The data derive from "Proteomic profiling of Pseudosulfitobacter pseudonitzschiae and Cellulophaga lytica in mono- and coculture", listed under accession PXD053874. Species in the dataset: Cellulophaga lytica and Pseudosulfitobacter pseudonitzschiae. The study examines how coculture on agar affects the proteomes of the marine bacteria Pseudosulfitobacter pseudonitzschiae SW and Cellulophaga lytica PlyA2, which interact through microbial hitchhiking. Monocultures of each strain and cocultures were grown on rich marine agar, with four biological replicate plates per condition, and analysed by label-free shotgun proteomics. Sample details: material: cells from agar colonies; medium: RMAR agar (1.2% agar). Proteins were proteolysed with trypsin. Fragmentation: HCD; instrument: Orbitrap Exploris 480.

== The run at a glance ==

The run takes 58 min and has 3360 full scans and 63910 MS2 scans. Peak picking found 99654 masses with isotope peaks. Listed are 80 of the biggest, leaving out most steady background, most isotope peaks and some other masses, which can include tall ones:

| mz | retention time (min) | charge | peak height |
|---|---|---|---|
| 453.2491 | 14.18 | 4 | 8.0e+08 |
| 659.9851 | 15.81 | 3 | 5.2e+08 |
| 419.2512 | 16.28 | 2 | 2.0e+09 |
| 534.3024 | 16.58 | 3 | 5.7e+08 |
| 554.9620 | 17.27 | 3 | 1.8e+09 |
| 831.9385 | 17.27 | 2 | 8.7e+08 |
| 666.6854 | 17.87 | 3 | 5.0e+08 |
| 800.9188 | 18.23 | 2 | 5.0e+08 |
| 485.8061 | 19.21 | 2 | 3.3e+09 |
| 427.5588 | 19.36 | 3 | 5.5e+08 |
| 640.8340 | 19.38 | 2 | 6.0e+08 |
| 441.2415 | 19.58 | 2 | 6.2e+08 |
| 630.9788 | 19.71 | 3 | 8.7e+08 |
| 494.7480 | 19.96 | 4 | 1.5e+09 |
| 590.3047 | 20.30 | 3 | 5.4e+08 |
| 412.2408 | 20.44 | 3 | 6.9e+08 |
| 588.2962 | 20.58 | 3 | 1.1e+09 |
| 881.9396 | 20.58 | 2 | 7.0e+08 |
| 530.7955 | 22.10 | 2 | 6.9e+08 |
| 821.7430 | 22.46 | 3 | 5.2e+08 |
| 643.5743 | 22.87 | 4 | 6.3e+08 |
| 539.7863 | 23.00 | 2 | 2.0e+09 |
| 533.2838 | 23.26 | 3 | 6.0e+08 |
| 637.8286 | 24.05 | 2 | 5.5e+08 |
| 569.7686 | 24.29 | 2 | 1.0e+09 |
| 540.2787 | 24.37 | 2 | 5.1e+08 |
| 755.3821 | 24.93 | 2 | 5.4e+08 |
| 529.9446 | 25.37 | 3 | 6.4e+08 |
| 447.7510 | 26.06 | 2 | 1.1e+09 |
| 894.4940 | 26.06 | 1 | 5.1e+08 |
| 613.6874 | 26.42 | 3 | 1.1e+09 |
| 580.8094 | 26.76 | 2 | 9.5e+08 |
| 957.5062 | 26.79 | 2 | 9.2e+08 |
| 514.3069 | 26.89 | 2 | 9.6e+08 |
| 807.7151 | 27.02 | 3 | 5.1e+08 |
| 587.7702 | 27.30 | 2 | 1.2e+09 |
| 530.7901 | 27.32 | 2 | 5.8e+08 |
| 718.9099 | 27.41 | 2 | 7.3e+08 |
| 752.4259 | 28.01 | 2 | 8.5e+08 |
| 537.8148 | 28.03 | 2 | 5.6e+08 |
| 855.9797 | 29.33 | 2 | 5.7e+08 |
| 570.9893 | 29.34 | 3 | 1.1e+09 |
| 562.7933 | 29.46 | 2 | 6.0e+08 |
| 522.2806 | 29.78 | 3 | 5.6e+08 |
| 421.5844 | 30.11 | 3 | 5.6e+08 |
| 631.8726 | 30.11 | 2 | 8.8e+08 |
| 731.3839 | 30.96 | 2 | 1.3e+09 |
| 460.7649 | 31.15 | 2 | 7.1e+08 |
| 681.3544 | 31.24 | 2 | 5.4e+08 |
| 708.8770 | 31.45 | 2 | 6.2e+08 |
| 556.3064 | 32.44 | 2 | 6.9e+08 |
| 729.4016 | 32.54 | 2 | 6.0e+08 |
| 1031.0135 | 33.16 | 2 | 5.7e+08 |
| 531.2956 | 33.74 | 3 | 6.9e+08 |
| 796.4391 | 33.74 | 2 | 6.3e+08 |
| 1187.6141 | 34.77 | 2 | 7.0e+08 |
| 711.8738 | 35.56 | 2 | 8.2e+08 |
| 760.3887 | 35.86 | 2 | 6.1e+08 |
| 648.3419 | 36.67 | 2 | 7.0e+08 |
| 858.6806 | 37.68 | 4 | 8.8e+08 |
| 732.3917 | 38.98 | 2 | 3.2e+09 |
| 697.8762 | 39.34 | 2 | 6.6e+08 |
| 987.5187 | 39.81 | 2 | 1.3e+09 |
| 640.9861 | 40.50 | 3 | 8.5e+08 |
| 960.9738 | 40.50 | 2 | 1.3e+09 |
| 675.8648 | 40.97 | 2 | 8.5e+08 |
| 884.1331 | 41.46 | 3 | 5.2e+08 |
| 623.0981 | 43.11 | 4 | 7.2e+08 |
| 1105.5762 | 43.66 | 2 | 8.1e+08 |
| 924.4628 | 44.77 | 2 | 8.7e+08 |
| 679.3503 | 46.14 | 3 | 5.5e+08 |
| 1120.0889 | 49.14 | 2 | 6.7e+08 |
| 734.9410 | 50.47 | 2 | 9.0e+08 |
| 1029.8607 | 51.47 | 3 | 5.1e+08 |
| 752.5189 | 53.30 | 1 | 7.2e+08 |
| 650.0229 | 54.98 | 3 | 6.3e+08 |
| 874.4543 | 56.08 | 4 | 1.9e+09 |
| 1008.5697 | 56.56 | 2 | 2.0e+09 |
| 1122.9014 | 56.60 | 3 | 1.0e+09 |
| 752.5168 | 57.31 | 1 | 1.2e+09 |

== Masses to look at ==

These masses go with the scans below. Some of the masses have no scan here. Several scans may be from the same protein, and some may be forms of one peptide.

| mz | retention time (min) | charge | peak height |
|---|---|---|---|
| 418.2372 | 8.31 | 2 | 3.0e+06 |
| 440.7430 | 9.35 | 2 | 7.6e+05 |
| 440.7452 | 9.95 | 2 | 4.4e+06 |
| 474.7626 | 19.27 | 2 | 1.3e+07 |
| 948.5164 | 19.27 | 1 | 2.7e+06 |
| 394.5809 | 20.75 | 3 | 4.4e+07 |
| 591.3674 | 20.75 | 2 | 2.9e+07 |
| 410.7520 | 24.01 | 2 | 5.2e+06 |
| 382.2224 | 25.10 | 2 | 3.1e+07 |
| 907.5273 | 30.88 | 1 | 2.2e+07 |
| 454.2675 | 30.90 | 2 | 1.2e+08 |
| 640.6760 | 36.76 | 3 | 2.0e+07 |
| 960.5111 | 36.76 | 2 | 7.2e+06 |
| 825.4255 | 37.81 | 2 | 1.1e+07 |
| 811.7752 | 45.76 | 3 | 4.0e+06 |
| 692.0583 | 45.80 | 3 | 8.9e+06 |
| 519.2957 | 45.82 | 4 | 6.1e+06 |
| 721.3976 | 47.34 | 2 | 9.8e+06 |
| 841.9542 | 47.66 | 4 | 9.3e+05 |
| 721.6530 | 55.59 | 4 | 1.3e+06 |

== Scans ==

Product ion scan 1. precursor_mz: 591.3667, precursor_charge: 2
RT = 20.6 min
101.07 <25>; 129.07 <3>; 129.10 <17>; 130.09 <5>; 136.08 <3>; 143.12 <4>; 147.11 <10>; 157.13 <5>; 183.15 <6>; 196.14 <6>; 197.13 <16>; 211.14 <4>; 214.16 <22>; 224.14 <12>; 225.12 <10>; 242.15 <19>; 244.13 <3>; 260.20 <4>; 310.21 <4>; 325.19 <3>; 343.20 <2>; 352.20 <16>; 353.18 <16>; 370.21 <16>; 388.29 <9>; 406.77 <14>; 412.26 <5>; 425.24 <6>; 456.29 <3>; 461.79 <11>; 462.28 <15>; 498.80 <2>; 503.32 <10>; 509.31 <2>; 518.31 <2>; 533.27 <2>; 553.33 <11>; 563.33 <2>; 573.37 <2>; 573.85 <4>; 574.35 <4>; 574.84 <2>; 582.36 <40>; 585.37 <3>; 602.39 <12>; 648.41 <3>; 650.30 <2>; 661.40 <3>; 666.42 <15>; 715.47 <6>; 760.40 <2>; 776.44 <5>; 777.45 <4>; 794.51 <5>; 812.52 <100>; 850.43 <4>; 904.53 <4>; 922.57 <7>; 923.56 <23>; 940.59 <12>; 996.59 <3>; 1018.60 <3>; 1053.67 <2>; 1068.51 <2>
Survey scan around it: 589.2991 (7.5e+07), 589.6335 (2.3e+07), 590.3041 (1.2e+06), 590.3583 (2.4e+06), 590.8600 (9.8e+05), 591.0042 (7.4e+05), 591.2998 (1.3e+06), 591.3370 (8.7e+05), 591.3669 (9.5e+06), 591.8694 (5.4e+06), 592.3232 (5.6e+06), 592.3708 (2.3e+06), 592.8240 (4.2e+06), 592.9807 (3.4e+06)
Peak labels: 147.11 -> y_1; 260.20 -> y_2; 388.29 -> y_3; 503.32 -> y_4; 602.39 -> y_5; 715.47 -> y_6; 812.52 -> y_7; 406.77 -> y_7++; 940.59 -> y_8; 1053.67 -> y_9; 242.15 -> b_2; 370.21 -> b_3; 129.10 -> y_1-H2O; 130.09 -> y_1-NH3; 585.37 -> y_5-NH3; 794.51 -> y_7-H2O; 922.57 -> y_8-H2O; 923.56 -> y_8-NH3; 461.79 -> y_8-H2O++; 462.28 -> y_8-NH3++; 224.14 -> b_2-H2O; 225.12 -> b_2-NH3; 352.20 -> b_3-H2O; 353.18 -> b_3-NH3; 661.40 -> b_6-H2O; 776.44 -> b_7-H2O; 904.53 -> b_8-H2O; 1018.60 -> b_9-NH3; 509.31 -> b_9-H2O++; 101.07 -> a_1; 214.16 -> a_2; 582.36 -> parent-H2O++; 183.15 -> PI-CO internal; 211.14 -> PI internal; 244.13 -> DK internal; 310.21 -> PIV internal; 425.24 -> PIVD internal; 456.29 -> IVDK internal; 553.33 -> PIVDK internal; 666.42 -> PIVDKI internal
Top candidate: QLQPIVDKIK, probability 0.99

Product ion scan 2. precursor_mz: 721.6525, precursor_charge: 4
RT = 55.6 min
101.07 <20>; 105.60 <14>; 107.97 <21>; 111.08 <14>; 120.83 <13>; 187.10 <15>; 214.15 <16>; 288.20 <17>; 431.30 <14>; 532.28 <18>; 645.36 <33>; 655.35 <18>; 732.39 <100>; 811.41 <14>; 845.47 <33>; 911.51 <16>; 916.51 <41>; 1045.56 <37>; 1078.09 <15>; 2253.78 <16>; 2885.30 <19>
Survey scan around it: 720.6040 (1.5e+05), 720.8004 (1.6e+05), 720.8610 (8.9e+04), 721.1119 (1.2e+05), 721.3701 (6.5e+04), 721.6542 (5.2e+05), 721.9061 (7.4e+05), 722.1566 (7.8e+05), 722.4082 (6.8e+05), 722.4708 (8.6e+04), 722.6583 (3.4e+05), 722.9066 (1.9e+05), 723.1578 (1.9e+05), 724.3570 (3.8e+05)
Peak labels: 288.20 -> y_2; 532.28 -> y_4; 645.36 -> y_5; 732.39 -> y_6; 845.47 -> y_7; 916.51 -> y_8; 1045.56 -> y_9; 911.51 -> b_16-NH3++; 101.07 -> a_1; 214.15 -> a_2
Top candidate: QLQPIVDKIKAFEQSLEAISLDELR, probability 0.90

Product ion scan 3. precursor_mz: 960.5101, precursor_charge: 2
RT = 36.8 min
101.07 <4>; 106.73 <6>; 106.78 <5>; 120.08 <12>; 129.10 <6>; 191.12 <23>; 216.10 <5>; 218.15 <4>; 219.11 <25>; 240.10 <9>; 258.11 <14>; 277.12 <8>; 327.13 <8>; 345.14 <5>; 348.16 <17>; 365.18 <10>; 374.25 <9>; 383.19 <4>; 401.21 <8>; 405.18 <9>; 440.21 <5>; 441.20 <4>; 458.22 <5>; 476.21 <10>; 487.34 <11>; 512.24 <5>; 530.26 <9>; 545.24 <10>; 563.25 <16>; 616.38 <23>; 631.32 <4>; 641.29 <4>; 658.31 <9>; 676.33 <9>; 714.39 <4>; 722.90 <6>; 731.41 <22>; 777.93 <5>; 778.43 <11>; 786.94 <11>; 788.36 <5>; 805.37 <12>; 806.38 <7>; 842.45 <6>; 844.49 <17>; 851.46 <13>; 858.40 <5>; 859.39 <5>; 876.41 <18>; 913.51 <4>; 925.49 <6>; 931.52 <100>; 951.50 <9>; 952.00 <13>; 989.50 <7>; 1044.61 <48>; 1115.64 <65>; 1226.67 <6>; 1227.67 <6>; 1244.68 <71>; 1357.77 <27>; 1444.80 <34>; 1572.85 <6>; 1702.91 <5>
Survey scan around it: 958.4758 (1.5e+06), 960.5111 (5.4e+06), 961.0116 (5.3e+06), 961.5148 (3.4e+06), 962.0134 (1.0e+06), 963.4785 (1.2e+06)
Peak labels: 218.15 -> y_2; 374.25 -> y_3; 487.34 -> y_4; 616.38 -> y_5; 731.41 -> y_6; 844.49 -> y_7; 931.52 -> y_8; 1044.61 -> y_9; 1115.64 -> y_10; 1244.68 -> y_11; 1357.77 -> y_12; 1444.80 -> y_13; 722.90 -> y_13++; 786.94 -> y_14++; 851.46 -> y_15++; 219.11 -> b_2; 348.16 -> b_3; 476.21 -> b_4; 563.25 -> b_5; 676.33 -> b_6; 805.37 -> b_7; 876.41 -> b_8; 989.50 -> b_9; 129.10 -> y_1-H2O; 913.51 -> y_8-H2O; 1226.67 -> y_11-H2O; 1227.67 -> y_11-NH3; 777.93 -> y_14-H2O++; 778.43 -> y_14-NH3++; 842.45 -> y_15-H2O++; 545.24 -> b_5-H2O; 658.31 -> b_6-H2O; 858.40 -> b_8-H2O; 859.39 -> b_8-NH3; 191.12 -> a_2; 951.50 -> parent-H2O++; 952.00 -> parent-NH3++; 216.10 -> QS internal; 240.10 -> EQ-H2O internal; 258.11 -> EQ internal; 277.12 -> FE internal; 327.13 -> EQS-H2O internal; 345.14 -> EQS internal; 405.18 -> FEQ internal; 458.22 -> EQSL internal; 101.07 -> Imm-Q; 120.08 -> Imm-F
Top candidate: AFEQSLEAISLDELRAK, probability 0.99

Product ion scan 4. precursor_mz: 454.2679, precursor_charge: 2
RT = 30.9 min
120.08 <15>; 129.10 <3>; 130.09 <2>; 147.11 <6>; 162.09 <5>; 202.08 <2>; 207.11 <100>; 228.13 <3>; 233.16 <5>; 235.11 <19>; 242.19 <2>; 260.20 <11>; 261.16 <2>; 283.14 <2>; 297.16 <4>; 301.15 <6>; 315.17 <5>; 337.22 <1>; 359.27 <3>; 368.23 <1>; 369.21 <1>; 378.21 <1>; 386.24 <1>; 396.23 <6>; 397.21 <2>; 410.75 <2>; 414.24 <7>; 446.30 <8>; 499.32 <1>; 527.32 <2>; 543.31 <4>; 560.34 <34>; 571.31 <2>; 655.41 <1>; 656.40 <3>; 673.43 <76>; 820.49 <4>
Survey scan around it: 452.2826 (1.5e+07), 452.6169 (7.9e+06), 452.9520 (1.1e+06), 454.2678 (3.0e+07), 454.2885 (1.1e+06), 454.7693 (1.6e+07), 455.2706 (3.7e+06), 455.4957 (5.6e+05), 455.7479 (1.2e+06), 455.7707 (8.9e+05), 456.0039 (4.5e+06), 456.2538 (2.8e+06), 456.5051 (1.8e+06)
Peak labels: 147.11 -> y_1; 260.20 -> y_2; 359.27 -> y_3; 446.30 -> y_4; 560.34 -> y_5; 673.43 -> y_6; 337.22 -> y_6++; 820.49 -> y_7; 410.75 -> y_7++; 235.11 -> b_2; 129.10 -> y_1-H2O; 130.09 -> y_1-NH3; 242.19 -> y_2-H2O; 543.31 -> y_5-NH3; 655.41 -> y_6-H2O; 656.40 -> y_6-NH3; 207.11 -> a_2; 202.08 -> NS internal; 228.13 -> IN internal; 233.16 -> FI-CO internal; 261.16 -> FI internal; 283.14 -> NSV-H2O internal; 297.16 -> INS-H2O internal; 301.15 -> NSV internal; 315.17 -> INS internal; 414.24 -> INSV internal; 120.08 -> Imm-F
Top candidate: SFINSVLK, probability 0.99

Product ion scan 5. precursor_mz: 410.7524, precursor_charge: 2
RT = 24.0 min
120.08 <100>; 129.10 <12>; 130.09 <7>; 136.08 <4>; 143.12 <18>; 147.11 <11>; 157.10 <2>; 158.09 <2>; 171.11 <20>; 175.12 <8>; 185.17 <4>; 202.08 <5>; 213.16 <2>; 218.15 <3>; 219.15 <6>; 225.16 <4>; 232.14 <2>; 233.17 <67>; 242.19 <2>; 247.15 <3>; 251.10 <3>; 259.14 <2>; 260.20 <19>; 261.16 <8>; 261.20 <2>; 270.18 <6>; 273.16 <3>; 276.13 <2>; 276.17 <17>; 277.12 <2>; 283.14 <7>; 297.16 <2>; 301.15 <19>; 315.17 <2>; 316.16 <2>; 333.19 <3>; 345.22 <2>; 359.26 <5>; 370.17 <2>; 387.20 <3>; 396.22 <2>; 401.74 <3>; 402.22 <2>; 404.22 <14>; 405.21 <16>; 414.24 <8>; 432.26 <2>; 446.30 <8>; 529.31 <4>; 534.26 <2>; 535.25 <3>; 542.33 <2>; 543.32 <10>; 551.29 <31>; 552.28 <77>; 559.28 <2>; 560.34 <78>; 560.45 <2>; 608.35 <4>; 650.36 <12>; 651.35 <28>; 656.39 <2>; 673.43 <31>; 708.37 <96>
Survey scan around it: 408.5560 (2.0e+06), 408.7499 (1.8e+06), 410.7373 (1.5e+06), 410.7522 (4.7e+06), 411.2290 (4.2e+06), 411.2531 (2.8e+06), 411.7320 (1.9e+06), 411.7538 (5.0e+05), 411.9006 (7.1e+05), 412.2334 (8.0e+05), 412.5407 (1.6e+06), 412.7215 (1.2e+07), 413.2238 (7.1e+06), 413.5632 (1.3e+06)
Relative to scan 4, this peptide measures about 87.03 Da lighter. The peaks in common include scan 4's y_1, y_2, y_3, y_4, y_5 and y_6.
Peak labels: 147.11 -> y_1; 260.20 -> y_2; 359.26 -> y_3; 446.30 -> y_4; 560.34 -> y_5; 673.43 -> y_6; 261.16 -> b_2; 129.10 -> y_1-H2O; 130.09 -> y_1-NH3; 242.19 -> y_2-H2O; 542.33 -> y_5-H2O; 543.32 -> y_5-NH3; 656.39 -> y_6-NH3; 233.17 -> a_2; 401.74 -> parent-H2O++; 185.17 -> VL-CO internal; 202.08 -> NS internal; 213.16 -> VL internal; 283.14 -> NSV-H2O internal; 297.16 -> INS-H2O internal; 301.15 -> NSV internal; 315.17 -> INS internal; 414.24 -> INSV internal; 120.08 -> Imm-F
Top candidate: FINSVLK, probability 0.99

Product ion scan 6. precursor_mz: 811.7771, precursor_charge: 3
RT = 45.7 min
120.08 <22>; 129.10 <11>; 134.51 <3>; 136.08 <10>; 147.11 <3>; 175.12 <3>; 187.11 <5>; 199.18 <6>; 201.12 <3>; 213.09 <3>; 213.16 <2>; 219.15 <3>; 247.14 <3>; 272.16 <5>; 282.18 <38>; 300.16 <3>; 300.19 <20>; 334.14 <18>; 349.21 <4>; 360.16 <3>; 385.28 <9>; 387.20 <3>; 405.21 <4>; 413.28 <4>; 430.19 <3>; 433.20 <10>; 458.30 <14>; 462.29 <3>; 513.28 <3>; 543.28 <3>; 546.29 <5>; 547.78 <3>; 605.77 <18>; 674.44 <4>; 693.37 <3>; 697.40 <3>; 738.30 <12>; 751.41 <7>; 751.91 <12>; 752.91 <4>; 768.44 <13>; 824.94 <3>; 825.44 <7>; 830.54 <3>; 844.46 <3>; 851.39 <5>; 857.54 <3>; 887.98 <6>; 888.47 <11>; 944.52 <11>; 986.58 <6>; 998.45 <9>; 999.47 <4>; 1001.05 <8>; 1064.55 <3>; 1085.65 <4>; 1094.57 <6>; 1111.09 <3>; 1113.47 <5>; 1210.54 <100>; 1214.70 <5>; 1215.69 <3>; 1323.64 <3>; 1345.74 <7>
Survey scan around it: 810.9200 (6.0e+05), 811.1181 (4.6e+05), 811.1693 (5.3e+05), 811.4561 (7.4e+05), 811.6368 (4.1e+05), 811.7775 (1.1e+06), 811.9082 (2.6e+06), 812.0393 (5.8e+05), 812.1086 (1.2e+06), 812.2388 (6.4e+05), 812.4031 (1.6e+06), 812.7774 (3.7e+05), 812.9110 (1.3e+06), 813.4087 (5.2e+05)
Peak labels: 147.11 -> y_1; 458.30 -> y_4; 857.54 -> y_8; 986.58 -> y_9; 1085.65 -> y_10; 1214.70 -> y_11; 1345.74 -> y_12; 844.46 -> y_15++; 887.98 -> y_16++; 944.52 -> y_17++; 1001.05 -> y_18++; 334.14 -> b_3; 433.20 -> b_4; 546.29 -> b_5; 129.10 -> y_1-H2O; 405.21 -> a_4; 300.16 -> VEA internal; 360.16 -> MEV internal; 430.19 -> LSDN internal; 120.08 -> Imm-F
Top candidate: ADFVILSDNIMEVEASKIPTIK, probability 0.90

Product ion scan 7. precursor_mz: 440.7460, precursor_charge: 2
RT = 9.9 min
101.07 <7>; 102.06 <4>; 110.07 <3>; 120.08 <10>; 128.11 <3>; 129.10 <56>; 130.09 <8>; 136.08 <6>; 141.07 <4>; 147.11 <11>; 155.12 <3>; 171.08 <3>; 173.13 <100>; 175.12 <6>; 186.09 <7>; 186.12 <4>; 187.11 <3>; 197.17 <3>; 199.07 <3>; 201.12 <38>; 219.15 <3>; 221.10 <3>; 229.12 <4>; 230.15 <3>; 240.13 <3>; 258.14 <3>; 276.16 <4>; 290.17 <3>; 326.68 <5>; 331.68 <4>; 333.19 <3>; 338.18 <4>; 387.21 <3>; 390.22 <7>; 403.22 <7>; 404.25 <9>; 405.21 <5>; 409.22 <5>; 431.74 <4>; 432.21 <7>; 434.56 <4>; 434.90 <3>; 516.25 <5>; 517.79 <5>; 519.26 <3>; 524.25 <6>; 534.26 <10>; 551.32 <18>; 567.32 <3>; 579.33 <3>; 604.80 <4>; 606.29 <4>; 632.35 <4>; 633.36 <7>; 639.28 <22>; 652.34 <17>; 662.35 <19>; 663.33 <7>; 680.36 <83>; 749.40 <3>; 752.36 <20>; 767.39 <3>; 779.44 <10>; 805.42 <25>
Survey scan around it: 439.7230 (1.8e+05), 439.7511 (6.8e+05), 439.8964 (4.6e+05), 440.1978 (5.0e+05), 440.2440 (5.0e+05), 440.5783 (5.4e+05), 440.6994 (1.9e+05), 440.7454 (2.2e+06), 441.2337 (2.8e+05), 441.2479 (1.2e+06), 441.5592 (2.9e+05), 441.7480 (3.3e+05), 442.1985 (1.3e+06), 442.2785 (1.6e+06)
Peak labels: 147.11 -> y_1; 276.16 -> y_2; 404.25 -> y_3; 551.32 -> y_4; 680.36 -> y_5; 390.22 -> y_6++; 201.12 -> b_2; 129.10 -> y_1-H2O; 130.09 -> y_1-NH3; 258.14 -> y_2-H2O; 662.35 -> y_5-H2O; 331.68 -> y_5-H2O++; 173.13 -> a_2; 431.74 -> parent-H2O++; 229.12 -> VE internal; 387.21 -> EFK-H2O internal; 405.21 -> EFK internal; 534.26 -> EFKE internal; 102.06 -> Imm-E; 120.08 -> Imm-F
Top candidate: TVEFKEK, probability 0.90

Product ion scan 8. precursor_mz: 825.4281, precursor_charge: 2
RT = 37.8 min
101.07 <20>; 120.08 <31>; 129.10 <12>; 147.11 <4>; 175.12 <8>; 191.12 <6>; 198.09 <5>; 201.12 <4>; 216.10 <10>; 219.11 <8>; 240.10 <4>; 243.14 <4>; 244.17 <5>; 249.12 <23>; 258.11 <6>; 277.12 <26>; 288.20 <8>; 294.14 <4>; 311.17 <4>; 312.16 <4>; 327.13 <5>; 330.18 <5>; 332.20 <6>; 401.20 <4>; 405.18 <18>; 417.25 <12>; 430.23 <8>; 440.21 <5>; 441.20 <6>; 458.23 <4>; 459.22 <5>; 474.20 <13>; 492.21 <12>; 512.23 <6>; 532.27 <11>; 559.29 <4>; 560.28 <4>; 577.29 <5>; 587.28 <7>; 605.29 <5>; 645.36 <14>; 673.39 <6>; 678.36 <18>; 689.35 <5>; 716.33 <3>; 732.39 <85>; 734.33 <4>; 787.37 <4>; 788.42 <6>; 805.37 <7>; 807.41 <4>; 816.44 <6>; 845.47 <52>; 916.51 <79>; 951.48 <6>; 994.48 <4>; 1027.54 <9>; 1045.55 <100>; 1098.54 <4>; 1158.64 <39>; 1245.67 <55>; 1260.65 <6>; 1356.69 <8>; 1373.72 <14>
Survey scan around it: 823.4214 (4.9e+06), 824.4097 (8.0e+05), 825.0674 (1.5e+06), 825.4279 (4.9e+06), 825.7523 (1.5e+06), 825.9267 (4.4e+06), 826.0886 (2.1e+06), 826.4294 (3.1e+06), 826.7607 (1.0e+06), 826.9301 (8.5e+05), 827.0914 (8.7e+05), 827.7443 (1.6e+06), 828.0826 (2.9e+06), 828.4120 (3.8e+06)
Against scan 2, the neutral mass is about 1233.74 Da lighter. Recurring here: that scan's y_2, y_4, y_5, y_6, y_7, y_8 and y_9.
Peak labels: 175.12 -> y_1; 288.20 -> y_2; 417.25 -> y_3; 532.27 -> y_4; 645.36 -> y_5; 732.39 -> y_6; 845.47 -> y_7; 916.51 -> y_8; 1045.55 -> y_9; 1158.64 -> y_10; 1245.67 -> y_11; 1373.72 -> y_12; 277.12 -> b_2; 405.18 -> b_3; 492.21 -> b_4; 605.29 -> b_5; 734.33 -> b_6; 805.37 -> b_7; 1027.54 -> y_9-H2O; 1356.69 -> y_12-NH3; 678.36 -> y_12-H2O++; 474.20 -> b_4-H2O; 587.28 -> b_5-H2O; 787.37 -> b_7-H2O; 249.12 -> a_2; 198.09 -> QS-H2O internal; 201.12 -> SL internal; 216.10 -> QS internal; 240.10 -> EQ-H2O internal; 243.14 -> LE internal; 258.11 -> EQ internal; 401.20 -> SLEA internal; 101.07 -> Imm-Q; 120.08 -> Imm-F
Top candidate: FEQSLEAISLDELR, probability 0.99

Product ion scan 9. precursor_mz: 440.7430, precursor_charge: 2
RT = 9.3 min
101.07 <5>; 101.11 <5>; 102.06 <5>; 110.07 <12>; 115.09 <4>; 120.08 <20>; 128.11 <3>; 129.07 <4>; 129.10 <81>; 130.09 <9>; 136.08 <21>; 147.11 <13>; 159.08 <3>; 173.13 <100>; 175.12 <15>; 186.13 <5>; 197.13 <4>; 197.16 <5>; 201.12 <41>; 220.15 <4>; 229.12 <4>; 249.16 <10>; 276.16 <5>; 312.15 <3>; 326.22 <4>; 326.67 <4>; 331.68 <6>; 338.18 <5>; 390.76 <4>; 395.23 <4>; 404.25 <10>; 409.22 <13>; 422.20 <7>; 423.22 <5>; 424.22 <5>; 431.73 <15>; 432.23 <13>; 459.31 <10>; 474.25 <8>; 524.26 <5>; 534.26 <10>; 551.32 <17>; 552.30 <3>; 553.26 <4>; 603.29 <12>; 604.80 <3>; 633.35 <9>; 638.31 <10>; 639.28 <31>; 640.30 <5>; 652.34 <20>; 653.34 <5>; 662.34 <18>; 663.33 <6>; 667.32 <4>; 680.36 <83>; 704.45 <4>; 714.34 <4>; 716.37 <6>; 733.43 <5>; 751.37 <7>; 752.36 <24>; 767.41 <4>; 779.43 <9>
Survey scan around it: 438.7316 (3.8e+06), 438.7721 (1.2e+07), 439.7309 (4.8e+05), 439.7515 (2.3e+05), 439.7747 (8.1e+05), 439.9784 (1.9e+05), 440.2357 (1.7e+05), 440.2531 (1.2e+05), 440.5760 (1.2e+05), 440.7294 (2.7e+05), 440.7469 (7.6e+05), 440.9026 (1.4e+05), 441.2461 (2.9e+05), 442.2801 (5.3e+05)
The same precursor as scan 7. The peaks in common include that scan's b_2, y_1, y_2, y_3, y_4 and y_5.
Peak labels: 147.11 -> y_1; 276.16 -> y_2; 404.25 -> y_3; 551.32 -> y_4; 680.36 -> y_5; 779.43 -> y_6; 201.12 -> b_2; 129.10 -> y_1-H2O; 130.09 -> y_1-NH3; 662.34 -> y_5-H2O; 663.33 -> y_5-NH3; 331.68 -> y_5-H2O++; 312.15 -> b_3-H2O; 716.37 -> b_6-H2O; 173.13 -> a_2; 432.23 -> parent-NH3++; 229.12 -> VE internal; 534.26 -> EFKE internal; 101.11 -> Imm-K; 102.06 -> Imm-E; 120.08 -> Imm-F
Top candidate: TVEFKEK, probability 0.99

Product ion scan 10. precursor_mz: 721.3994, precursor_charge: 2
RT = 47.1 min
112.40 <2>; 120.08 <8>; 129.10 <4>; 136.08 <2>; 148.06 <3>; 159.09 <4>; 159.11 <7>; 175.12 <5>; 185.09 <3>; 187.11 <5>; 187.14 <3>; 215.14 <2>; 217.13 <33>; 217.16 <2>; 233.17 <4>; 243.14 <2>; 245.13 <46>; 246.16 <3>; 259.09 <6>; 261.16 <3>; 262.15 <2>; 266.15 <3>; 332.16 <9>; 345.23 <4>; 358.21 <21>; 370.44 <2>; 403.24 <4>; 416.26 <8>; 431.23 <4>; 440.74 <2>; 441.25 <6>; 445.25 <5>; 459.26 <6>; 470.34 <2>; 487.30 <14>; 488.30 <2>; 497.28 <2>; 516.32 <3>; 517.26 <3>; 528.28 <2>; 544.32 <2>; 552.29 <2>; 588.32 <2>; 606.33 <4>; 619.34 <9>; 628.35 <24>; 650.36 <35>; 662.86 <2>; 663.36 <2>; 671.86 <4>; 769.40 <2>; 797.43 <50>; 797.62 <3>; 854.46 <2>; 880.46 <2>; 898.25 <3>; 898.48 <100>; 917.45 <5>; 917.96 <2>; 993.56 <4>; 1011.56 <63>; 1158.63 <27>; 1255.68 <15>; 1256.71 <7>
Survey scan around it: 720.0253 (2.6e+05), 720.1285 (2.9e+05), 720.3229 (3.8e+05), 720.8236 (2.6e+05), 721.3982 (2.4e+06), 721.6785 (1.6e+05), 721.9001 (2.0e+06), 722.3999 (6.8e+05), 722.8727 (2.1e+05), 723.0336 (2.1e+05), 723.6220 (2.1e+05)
Peak labels: 175.12 -> y_1; 246.16 -> y_2; 345.23 -> y_3; 416.26 -> y_4; 487.30 -> y_5; 650.36 -> y_6; 797.43 -> y_7; 898.48 -> y_8; 1011.56 -> y_9; 1158.63 -> y_10; 1255.68 -> y_11; 628.35 -> y_11++; 671.86 -> y_12++; 187.11 -> b_2; 431.23 -> b_4; 544.32 -> b_5; 880.46 -> y_8-H2O; 440.74 -> y_8-H2O++; 993.56 -> y_9-H2O; 497.28 -> y_9-H2O++; 619.34 -> y_11-H2O++; 662.86 -> y_12-H2O++; 663.36 -> y_12-NH3++; 266.15 -> b_3-H2O; 159.11 -> a_2; 403.24 -> a_4; 516.32 -> a_5; 185.09 -> SP internal; 187.14 -> LT-CO internal; 215.14 -> LT internal; 217.13 -> PF-CO internal; 233.17 -> FL-CO internal; 245.13 -> PF internal; 261.16 -> FL internal; 332.16 -> SPF internal; 358.21 -> PFL internal; 445.25 -> SPFL internal; 459.26 -> PFLT internal; 606.33 -> PFLTF internal; 120.08 -> Imm-F; 136.08 -> Imm-Y
Top candidate: VSPFLTFYAAVAR, probability 0.99

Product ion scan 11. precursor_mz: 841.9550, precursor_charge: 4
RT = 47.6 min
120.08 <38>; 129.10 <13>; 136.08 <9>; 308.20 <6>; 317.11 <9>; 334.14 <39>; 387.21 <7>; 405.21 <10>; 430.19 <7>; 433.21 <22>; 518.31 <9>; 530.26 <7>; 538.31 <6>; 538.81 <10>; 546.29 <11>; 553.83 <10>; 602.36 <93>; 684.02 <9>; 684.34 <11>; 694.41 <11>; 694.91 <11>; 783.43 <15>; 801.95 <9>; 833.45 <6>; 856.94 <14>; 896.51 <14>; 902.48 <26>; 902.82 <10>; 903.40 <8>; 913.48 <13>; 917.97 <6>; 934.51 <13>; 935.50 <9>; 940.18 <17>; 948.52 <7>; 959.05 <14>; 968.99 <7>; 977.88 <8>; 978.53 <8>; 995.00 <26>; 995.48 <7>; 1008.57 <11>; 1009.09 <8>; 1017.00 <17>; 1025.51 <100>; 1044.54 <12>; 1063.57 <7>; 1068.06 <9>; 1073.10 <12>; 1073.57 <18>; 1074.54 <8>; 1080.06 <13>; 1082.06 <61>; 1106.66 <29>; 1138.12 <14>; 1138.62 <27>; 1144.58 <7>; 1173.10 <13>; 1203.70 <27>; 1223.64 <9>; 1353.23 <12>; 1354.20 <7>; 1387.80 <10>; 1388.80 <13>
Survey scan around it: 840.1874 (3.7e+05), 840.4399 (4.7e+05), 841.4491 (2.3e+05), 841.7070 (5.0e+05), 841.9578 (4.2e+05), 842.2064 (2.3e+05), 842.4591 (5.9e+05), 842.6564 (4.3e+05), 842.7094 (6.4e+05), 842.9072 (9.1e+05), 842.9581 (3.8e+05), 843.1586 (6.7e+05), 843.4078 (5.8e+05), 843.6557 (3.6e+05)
Peak labels: 948.52 -> y_9; 538.81 -> y_10++; 1387.80 -> y_13; 694.41 -> y_13++; 1138.12 -> y_21++; 334.14 -> b_3; 433.21 -> b_4; 546.29 -> b_5; 129.10 -> y_1-H2O; 405.21 -> a_4; 120.08 -> Imm-F; 694.91 -> y_13++ 13C; 1138.62 -> y_21++ 13C; 1388.80 -> y_13 13C
Top candidate: ADFVILSDNIMEVEASKIPTIKAEQVFIGGK as its M+2 isotope, probability 0.35; or ADFVILSDN[Deamidated]IMEVEASKIPTIKAEQVFIGGK as its M+1 isotope, probability 0.20

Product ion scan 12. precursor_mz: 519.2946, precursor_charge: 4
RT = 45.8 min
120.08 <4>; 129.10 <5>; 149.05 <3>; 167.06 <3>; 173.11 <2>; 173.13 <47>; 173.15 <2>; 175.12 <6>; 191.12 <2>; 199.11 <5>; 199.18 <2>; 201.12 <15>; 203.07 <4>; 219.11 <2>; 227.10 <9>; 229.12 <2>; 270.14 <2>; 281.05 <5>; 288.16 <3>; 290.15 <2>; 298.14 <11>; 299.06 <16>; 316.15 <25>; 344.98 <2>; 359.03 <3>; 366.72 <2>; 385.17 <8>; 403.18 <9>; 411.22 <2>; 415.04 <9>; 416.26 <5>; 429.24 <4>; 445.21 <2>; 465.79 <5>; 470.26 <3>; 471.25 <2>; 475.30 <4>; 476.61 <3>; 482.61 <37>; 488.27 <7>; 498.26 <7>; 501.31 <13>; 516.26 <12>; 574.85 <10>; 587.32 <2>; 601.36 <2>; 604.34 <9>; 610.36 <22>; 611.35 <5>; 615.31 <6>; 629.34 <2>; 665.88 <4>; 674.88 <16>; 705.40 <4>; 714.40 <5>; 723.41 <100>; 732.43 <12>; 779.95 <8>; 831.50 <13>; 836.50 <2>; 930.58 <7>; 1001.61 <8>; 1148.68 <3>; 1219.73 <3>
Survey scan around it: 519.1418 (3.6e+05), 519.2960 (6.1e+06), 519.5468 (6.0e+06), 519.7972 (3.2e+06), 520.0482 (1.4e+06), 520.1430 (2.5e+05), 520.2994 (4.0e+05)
Peak labels: 175.12 -> y_1; 475.30 -> y_4; 604.34 -> y_5; 732.43 -> y_6; 366.72 -> y_6++; 831.50 -> y_7; 416.26 -> y_7++; 930.58 -> y_8; 465.79 -> y_8++; 1001.61 -> y_9; 501.31 -> y_9++; 1148.68 -> y_10; 574.85 -> y_10++; 1219.73 -> y_11; 610.36 -> y_11++; 674.88 -> y_12++; 723.41 -> y_13++; 482.61 -> y_13+++; 779.95 -> y_14++; 836.50 -> y_15++; 201.12 -> b_2; 288.16 -> b_3; 403.18 -> b_4; 516.26 -> b_5; 629.34 -> b_6; 587.32 -> y_5-NH3; 601.36 -> y_11-H2O++; 665.88 -> y_12-H2O++; 714.40 -> y_13-H2O++; 270.14 -> b_3-H2O; 385.17 -> b_4-H2O; 498.26 -> b_5-H2O; 611.35 -> b_6-H2O; 173.13 -> a_2; 488.27 -> a_5; 191.12 -> AF-CO internal; 199.11 -> PE-CO internal; 203.07 -> SD internal; 219.11 -> AF internal; 227.10 -> PE internal; 229.12 -> DL internal; 298.14 -> PEA internal; 316.15 -> LSD internal; 429.24 -> LSDL internal; 445.21 -> PEAF internal; 615.31 -> PEAFAV internal; 120.08 -> Imm-F
Top candidate: SLSDLLPEAFAVVKETAKR, probability 0.99

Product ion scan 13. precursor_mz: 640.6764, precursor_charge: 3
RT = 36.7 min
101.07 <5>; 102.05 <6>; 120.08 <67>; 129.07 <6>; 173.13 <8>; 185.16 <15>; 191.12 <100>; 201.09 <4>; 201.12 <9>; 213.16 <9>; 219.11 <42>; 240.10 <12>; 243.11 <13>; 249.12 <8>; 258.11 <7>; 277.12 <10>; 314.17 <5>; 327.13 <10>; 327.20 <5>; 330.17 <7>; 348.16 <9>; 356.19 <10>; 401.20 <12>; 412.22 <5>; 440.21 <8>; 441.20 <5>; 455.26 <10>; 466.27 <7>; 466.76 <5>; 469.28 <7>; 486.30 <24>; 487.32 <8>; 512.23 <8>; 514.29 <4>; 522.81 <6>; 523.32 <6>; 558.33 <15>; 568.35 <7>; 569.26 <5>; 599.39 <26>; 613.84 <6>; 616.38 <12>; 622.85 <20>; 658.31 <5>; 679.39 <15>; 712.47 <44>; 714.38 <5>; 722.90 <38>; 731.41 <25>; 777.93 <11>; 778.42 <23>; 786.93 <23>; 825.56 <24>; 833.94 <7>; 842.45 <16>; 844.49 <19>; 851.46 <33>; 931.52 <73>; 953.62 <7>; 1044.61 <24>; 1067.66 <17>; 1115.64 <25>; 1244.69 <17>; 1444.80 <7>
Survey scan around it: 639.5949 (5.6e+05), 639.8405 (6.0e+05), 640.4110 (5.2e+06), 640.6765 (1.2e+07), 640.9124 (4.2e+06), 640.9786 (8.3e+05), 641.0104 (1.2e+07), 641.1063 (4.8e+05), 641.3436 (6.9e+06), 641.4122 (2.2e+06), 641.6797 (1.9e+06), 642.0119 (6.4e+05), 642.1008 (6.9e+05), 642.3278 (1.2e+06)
The same neutral mass as scan 3, in a different charge state and at about the same time. Shared peaks include scan 3's y_8, y_9, y_10, y_11, y_13, y_13++, y_14++ and y_15++.
Peak labels: 616.38 -> y_5; 731.41 -> y_6; 844.49 -> y_7; 931.52 -> y_8; 466.27 -> y_8++; 1044.61 -> y_9; 522.81 -> y_9++; 1115.64 -> y_10; 558.33 -> y_10++; 1244.69 -> y_11; 622.85 -> y_11++; 679.39 -> y_12++; 1444.80 -> y_13; 722.90 -> y_13++; 786.93 -> y_14++; 851.46 -> y_15++; 219.11 -> b_2; 348.16 -> b_3; 201.12 -> y_2-NH3; 714.38 -> y_6-NH3; 514.29 -> y_9-NH3++; 613.84 -> y_11-H2O++; 777.93 -> y_14-H2O++; 778.42 -> y_14-NH3++; 842.45 -> y_15-H2O++; 191.12 -> a_2; 201.09 -> EA internal; 240.10 -> EQ-H2O internal; 249.12 -> FE-CO internal; 258.11 -> EQ internal; 277.12 -> FE internal; 314.17 -> LEA internal; 330.17 -> SLE internal; 401.20 -> SLEA internal; 101.07 -> Imm-Q; 102.05 -> Imm-E; 120.08 -> Imm-F
Top candidate: AFEQSLEAISLDELRAK, probability 0.99

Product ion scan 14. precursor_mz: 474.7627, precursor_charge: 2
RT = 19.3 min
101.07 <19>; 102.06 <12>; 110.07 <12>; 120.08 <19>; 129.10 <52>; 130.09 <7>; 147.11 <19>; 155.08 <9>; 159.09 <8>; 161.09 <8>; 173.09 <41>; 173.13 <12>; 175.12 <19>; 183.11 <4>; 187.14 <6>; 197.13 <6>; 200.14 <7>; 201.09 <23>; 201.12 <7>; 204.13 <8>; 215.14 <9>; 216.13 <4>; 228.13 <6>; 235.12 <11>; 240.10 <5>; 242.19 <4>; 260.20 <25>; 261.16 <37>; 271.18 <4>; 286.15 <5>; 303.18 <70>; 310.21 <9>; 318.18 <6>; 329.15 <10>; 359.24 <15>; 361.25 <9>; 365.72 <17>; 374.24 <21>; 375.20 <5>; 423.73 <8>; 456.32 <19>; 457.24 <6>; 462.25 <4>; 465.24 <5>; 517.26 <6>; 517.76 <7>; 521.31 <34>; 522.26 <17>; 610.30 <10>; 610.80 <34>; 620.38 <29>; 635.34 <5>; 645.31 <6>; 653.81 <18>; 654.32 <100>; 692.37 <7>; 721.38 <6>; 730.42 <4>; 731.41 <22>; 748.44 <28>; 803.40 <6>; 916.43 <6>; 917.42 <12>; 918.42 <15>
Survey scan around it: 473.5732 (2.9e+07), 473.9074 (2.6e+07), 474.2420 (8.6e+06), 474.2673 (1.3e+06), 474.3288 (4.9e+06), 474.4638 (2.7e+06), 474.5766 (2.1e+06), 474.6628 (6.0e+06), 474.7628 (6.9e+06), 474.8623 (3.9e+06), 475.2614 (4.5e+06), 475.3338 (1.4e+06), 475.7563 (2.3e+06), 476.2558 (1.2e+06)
Peak labels: 147.11 -> y_1; 204.13 -> y_2; 261.16 -> y_3; 374.24 -> y_4; 521.31 -> y_5; 620.38 -> y_6; 748.44 -> y_7; 201.09 -> b_2; 329.15 -> b_3; 129.10 -> y_1-H2O; 130.09 -> y_1-NH3; 731.41 -> y_7-NH3; 173.09 -> a_2; 228.13 -> IGG internal; 101.07 -> Imm-Q; 102.06 -> Imm-E; 120.08 -> Imm-F
Top candidate: AEQVFIGGK, probability 0.99

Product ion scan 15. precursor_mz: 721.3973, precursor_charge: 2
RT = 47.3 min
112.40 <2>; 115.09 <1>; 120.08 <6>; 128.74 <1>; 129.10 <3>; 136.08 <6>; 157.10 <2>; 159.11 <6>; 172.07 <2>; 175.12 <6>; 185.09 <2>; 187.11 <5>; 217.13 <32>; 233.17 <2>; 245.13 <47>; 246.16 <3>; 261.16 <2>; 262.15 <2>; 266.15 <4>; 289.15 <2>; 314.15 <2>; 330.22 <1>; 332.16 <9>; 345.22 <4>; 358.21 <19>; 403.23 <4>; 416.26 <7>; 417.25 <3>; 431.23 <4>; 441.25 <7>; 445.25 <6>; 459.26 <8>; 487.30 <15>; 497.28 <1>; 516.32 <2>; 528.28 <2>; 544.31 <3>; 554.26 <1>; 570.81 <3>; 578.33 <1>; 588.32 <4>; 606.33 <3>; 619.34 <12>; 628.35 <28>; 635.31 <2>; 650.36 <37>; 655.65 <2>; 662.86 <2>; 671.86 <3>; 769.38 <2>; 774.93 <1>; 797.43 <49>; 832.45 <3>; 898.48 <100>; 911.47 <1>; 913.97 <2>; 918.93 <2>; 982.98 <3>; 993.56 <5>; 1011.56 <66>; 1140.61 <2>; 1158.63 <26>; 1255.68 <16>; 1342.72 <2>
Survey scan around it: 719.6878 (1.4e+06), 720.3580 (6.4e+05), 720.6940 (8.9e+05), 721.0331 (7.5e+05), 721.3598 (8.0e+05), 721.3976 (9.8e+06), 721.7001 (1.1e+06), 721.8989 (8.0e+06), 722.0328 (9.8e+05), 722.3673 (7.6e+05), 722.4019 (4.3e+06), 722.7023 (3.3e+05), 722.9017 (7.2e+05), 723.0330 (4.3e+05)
The same precursor as scan 10 and at about the same time. Recurring here: that scan's y_6, y_7, y_8, y_9, y_10, y_11, y_11++ and y_12++.
Peak labels: 175.12 -> y_1; 246.16 -> y_2; 345.22 -> y_3; 416.26 -> y_4; 487.30 -> y_5; 650.36 -> y_6; 797.43 -> y_7; 898.48 -> y_8; 1011.56 -> y_9; 1158.63 -> y_10; 1255.68 -> y_11; 628.35 -> y_11++; 1342.72 -> y_12; 671.86 -> y_12++; 187.11 -> b_2; 431.23 -> b_4; 544.31 -> b_5; 993.56 -> y_9-H2O; 497.28 -> y_9-H2O++; 570.81 -> y_10-H2O++; 619.34 -> y_11-H2O++; 662.86 -> y_12-H2O++; 266.15 -> b_3-H2O; 159.11 -> a_2; 403.23 -> a_4; 516.32 -> a_5; 157.10 -> SP-CO internal; 185.09 -> SP internal; 217.13 -> PF-CO internal; 233.17 -> FL-CO internal; 245.13 -> PF internal; 261.16 -> FL internal; 314.15 -> SPF-H2O internal; 332.16 -> SPF internal; 358.21 -> PFL internal; 445.25 -> SPFL internal; 459.26 -> PFLT internal; 606.33 -> PFLTF internal; 120.08 -> Imm-F; 136.08 -> Imm-Y
Top candidate: VSPFLTFYAAVAR, probability 0.99

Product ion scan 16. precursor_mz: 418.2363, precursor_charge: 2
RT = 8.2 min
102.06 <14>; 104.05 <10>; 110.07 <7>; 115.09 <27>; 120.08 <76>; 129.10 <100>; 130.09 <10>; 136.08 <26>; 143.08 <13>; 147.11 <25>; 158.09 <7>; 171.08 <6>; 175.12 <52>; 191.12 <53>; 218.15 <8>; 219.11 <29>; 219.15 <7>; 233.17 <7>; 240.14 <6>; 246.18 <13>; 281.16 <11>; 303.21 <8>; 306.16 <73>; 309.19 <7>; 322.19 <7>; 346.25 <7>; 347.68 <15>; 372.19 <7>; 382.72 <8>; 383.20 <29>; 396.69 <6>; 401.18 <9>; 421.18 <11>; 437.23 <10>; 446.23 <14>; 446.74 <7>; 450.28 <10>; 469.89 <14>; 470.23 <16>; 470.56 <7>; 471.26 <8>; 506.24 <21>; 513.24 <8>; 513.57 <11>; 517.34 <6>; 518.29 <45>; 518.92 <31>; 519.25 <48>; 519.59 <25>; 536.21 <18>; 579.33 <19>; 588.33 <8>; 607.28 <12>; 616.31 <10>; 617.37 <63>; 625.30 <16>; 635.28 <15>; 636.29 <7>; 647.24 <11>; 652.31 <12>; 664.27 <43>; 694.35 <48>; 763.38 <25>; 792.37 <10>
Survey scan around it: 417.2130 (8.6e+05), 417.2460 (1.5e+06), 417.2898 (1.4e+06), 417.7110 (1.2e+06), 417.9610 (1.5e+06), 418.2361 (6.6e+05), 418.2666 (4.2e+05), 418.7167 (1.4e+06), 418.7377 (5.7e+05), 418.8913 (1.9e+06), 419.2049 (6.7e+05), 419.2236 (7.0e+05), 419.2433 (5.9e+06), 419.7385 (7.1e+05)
Peak labels: 147.11 -> y_1; 218.15 -> y_2; 346.25 -> y_3; 518.29 -> y_5; 617.37 -> y_6; 309.19 -> y_6++; 382.72 -> y_7++; 219.11 -> b_2; 129.10 -> y_1-H2O; 130.09 -> y_1-NH3; 191.12 -> a_2; 372.19 -> GDKA internal; 120.08 -> Imm-F
Top candidate: AFVGDKAK, probability 0.85

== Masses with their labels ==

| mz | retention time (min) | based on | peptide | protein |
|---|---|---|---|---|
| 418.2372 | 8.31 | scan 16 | AFVGDKAK | secA |
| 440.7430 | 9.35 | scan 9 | TVEFKEK | secA |
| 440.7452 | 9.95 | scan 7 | TVEFKEK | secA |
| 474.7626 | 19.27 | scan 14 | AEQVFIGGK | Amidohydrolase 3 (F0RGB7) |
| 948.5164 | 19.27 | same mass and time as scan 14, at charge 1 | AEQVFIGGK | Amidohydrolase 3 (F0RGB7) |
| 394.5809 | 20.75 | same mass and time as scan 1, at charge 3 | QLQPIVDKIK | secA |
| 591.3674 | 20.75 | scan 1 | QLQPIVDKIK | secA |
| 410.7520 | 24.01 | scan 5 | FINSVLK | secA |
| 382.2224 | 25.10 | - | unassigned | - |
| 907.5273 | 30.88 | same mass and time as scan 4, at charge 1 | SFINSVLK | secA |
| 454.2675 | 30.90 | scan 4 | SFINSVLK | secA |
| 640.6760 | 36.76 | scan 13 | AFEQSLEAISLDELRAK | secA |
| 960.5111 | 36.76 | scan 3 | AFEQSLEAISLDELRAK | secA |
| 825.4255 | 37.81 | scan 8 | FEQSLEAISLDELR | secA |
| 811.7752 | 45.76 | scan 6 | ADFVILSDNIMEVEASKIPTIK | Amidohydrolase 3 (F0RGB7) |
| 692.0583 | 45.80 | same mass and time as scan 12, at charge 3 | SLSDLLPEAFAVVKETAKR | secA |
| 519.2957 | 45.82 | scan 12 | SLSDLLPEAFAVVKETAKR | secA |
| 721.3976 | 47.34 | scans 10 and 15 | VSPFLTFYAAVAR | Amidohydrolase 3 (F0RGB7) |
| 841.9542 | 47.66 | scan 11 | ADFVILSDNIMEVEASKIPTIKAEQVFIGGK as its M+2 isotope (only a guess) | Amidohydrolase 3 (F0RGB7), if the peptide is right |
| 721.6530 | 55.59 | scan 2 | QLQPIVDKIKAFEQSLEAISLDELR | secA |

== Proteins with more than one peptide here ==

- Scans 1, 2, 3, 4, 5, 7, 8, 9, 12, 13 and 16: 9 peptides of Protein translocase subunit SecA (secA, F0RFD6). These scans cover residues 2-17, 22-55 and 104-122 of its 1120 residues.
- Scans 6, 10, 14 and 15: 3 peptides of Amidohydrolase 3 (Celly_2288, F0RGB7). These scans cover residues 445-457 and 506-536 of its 539 residues. Scan 11 may belong here too.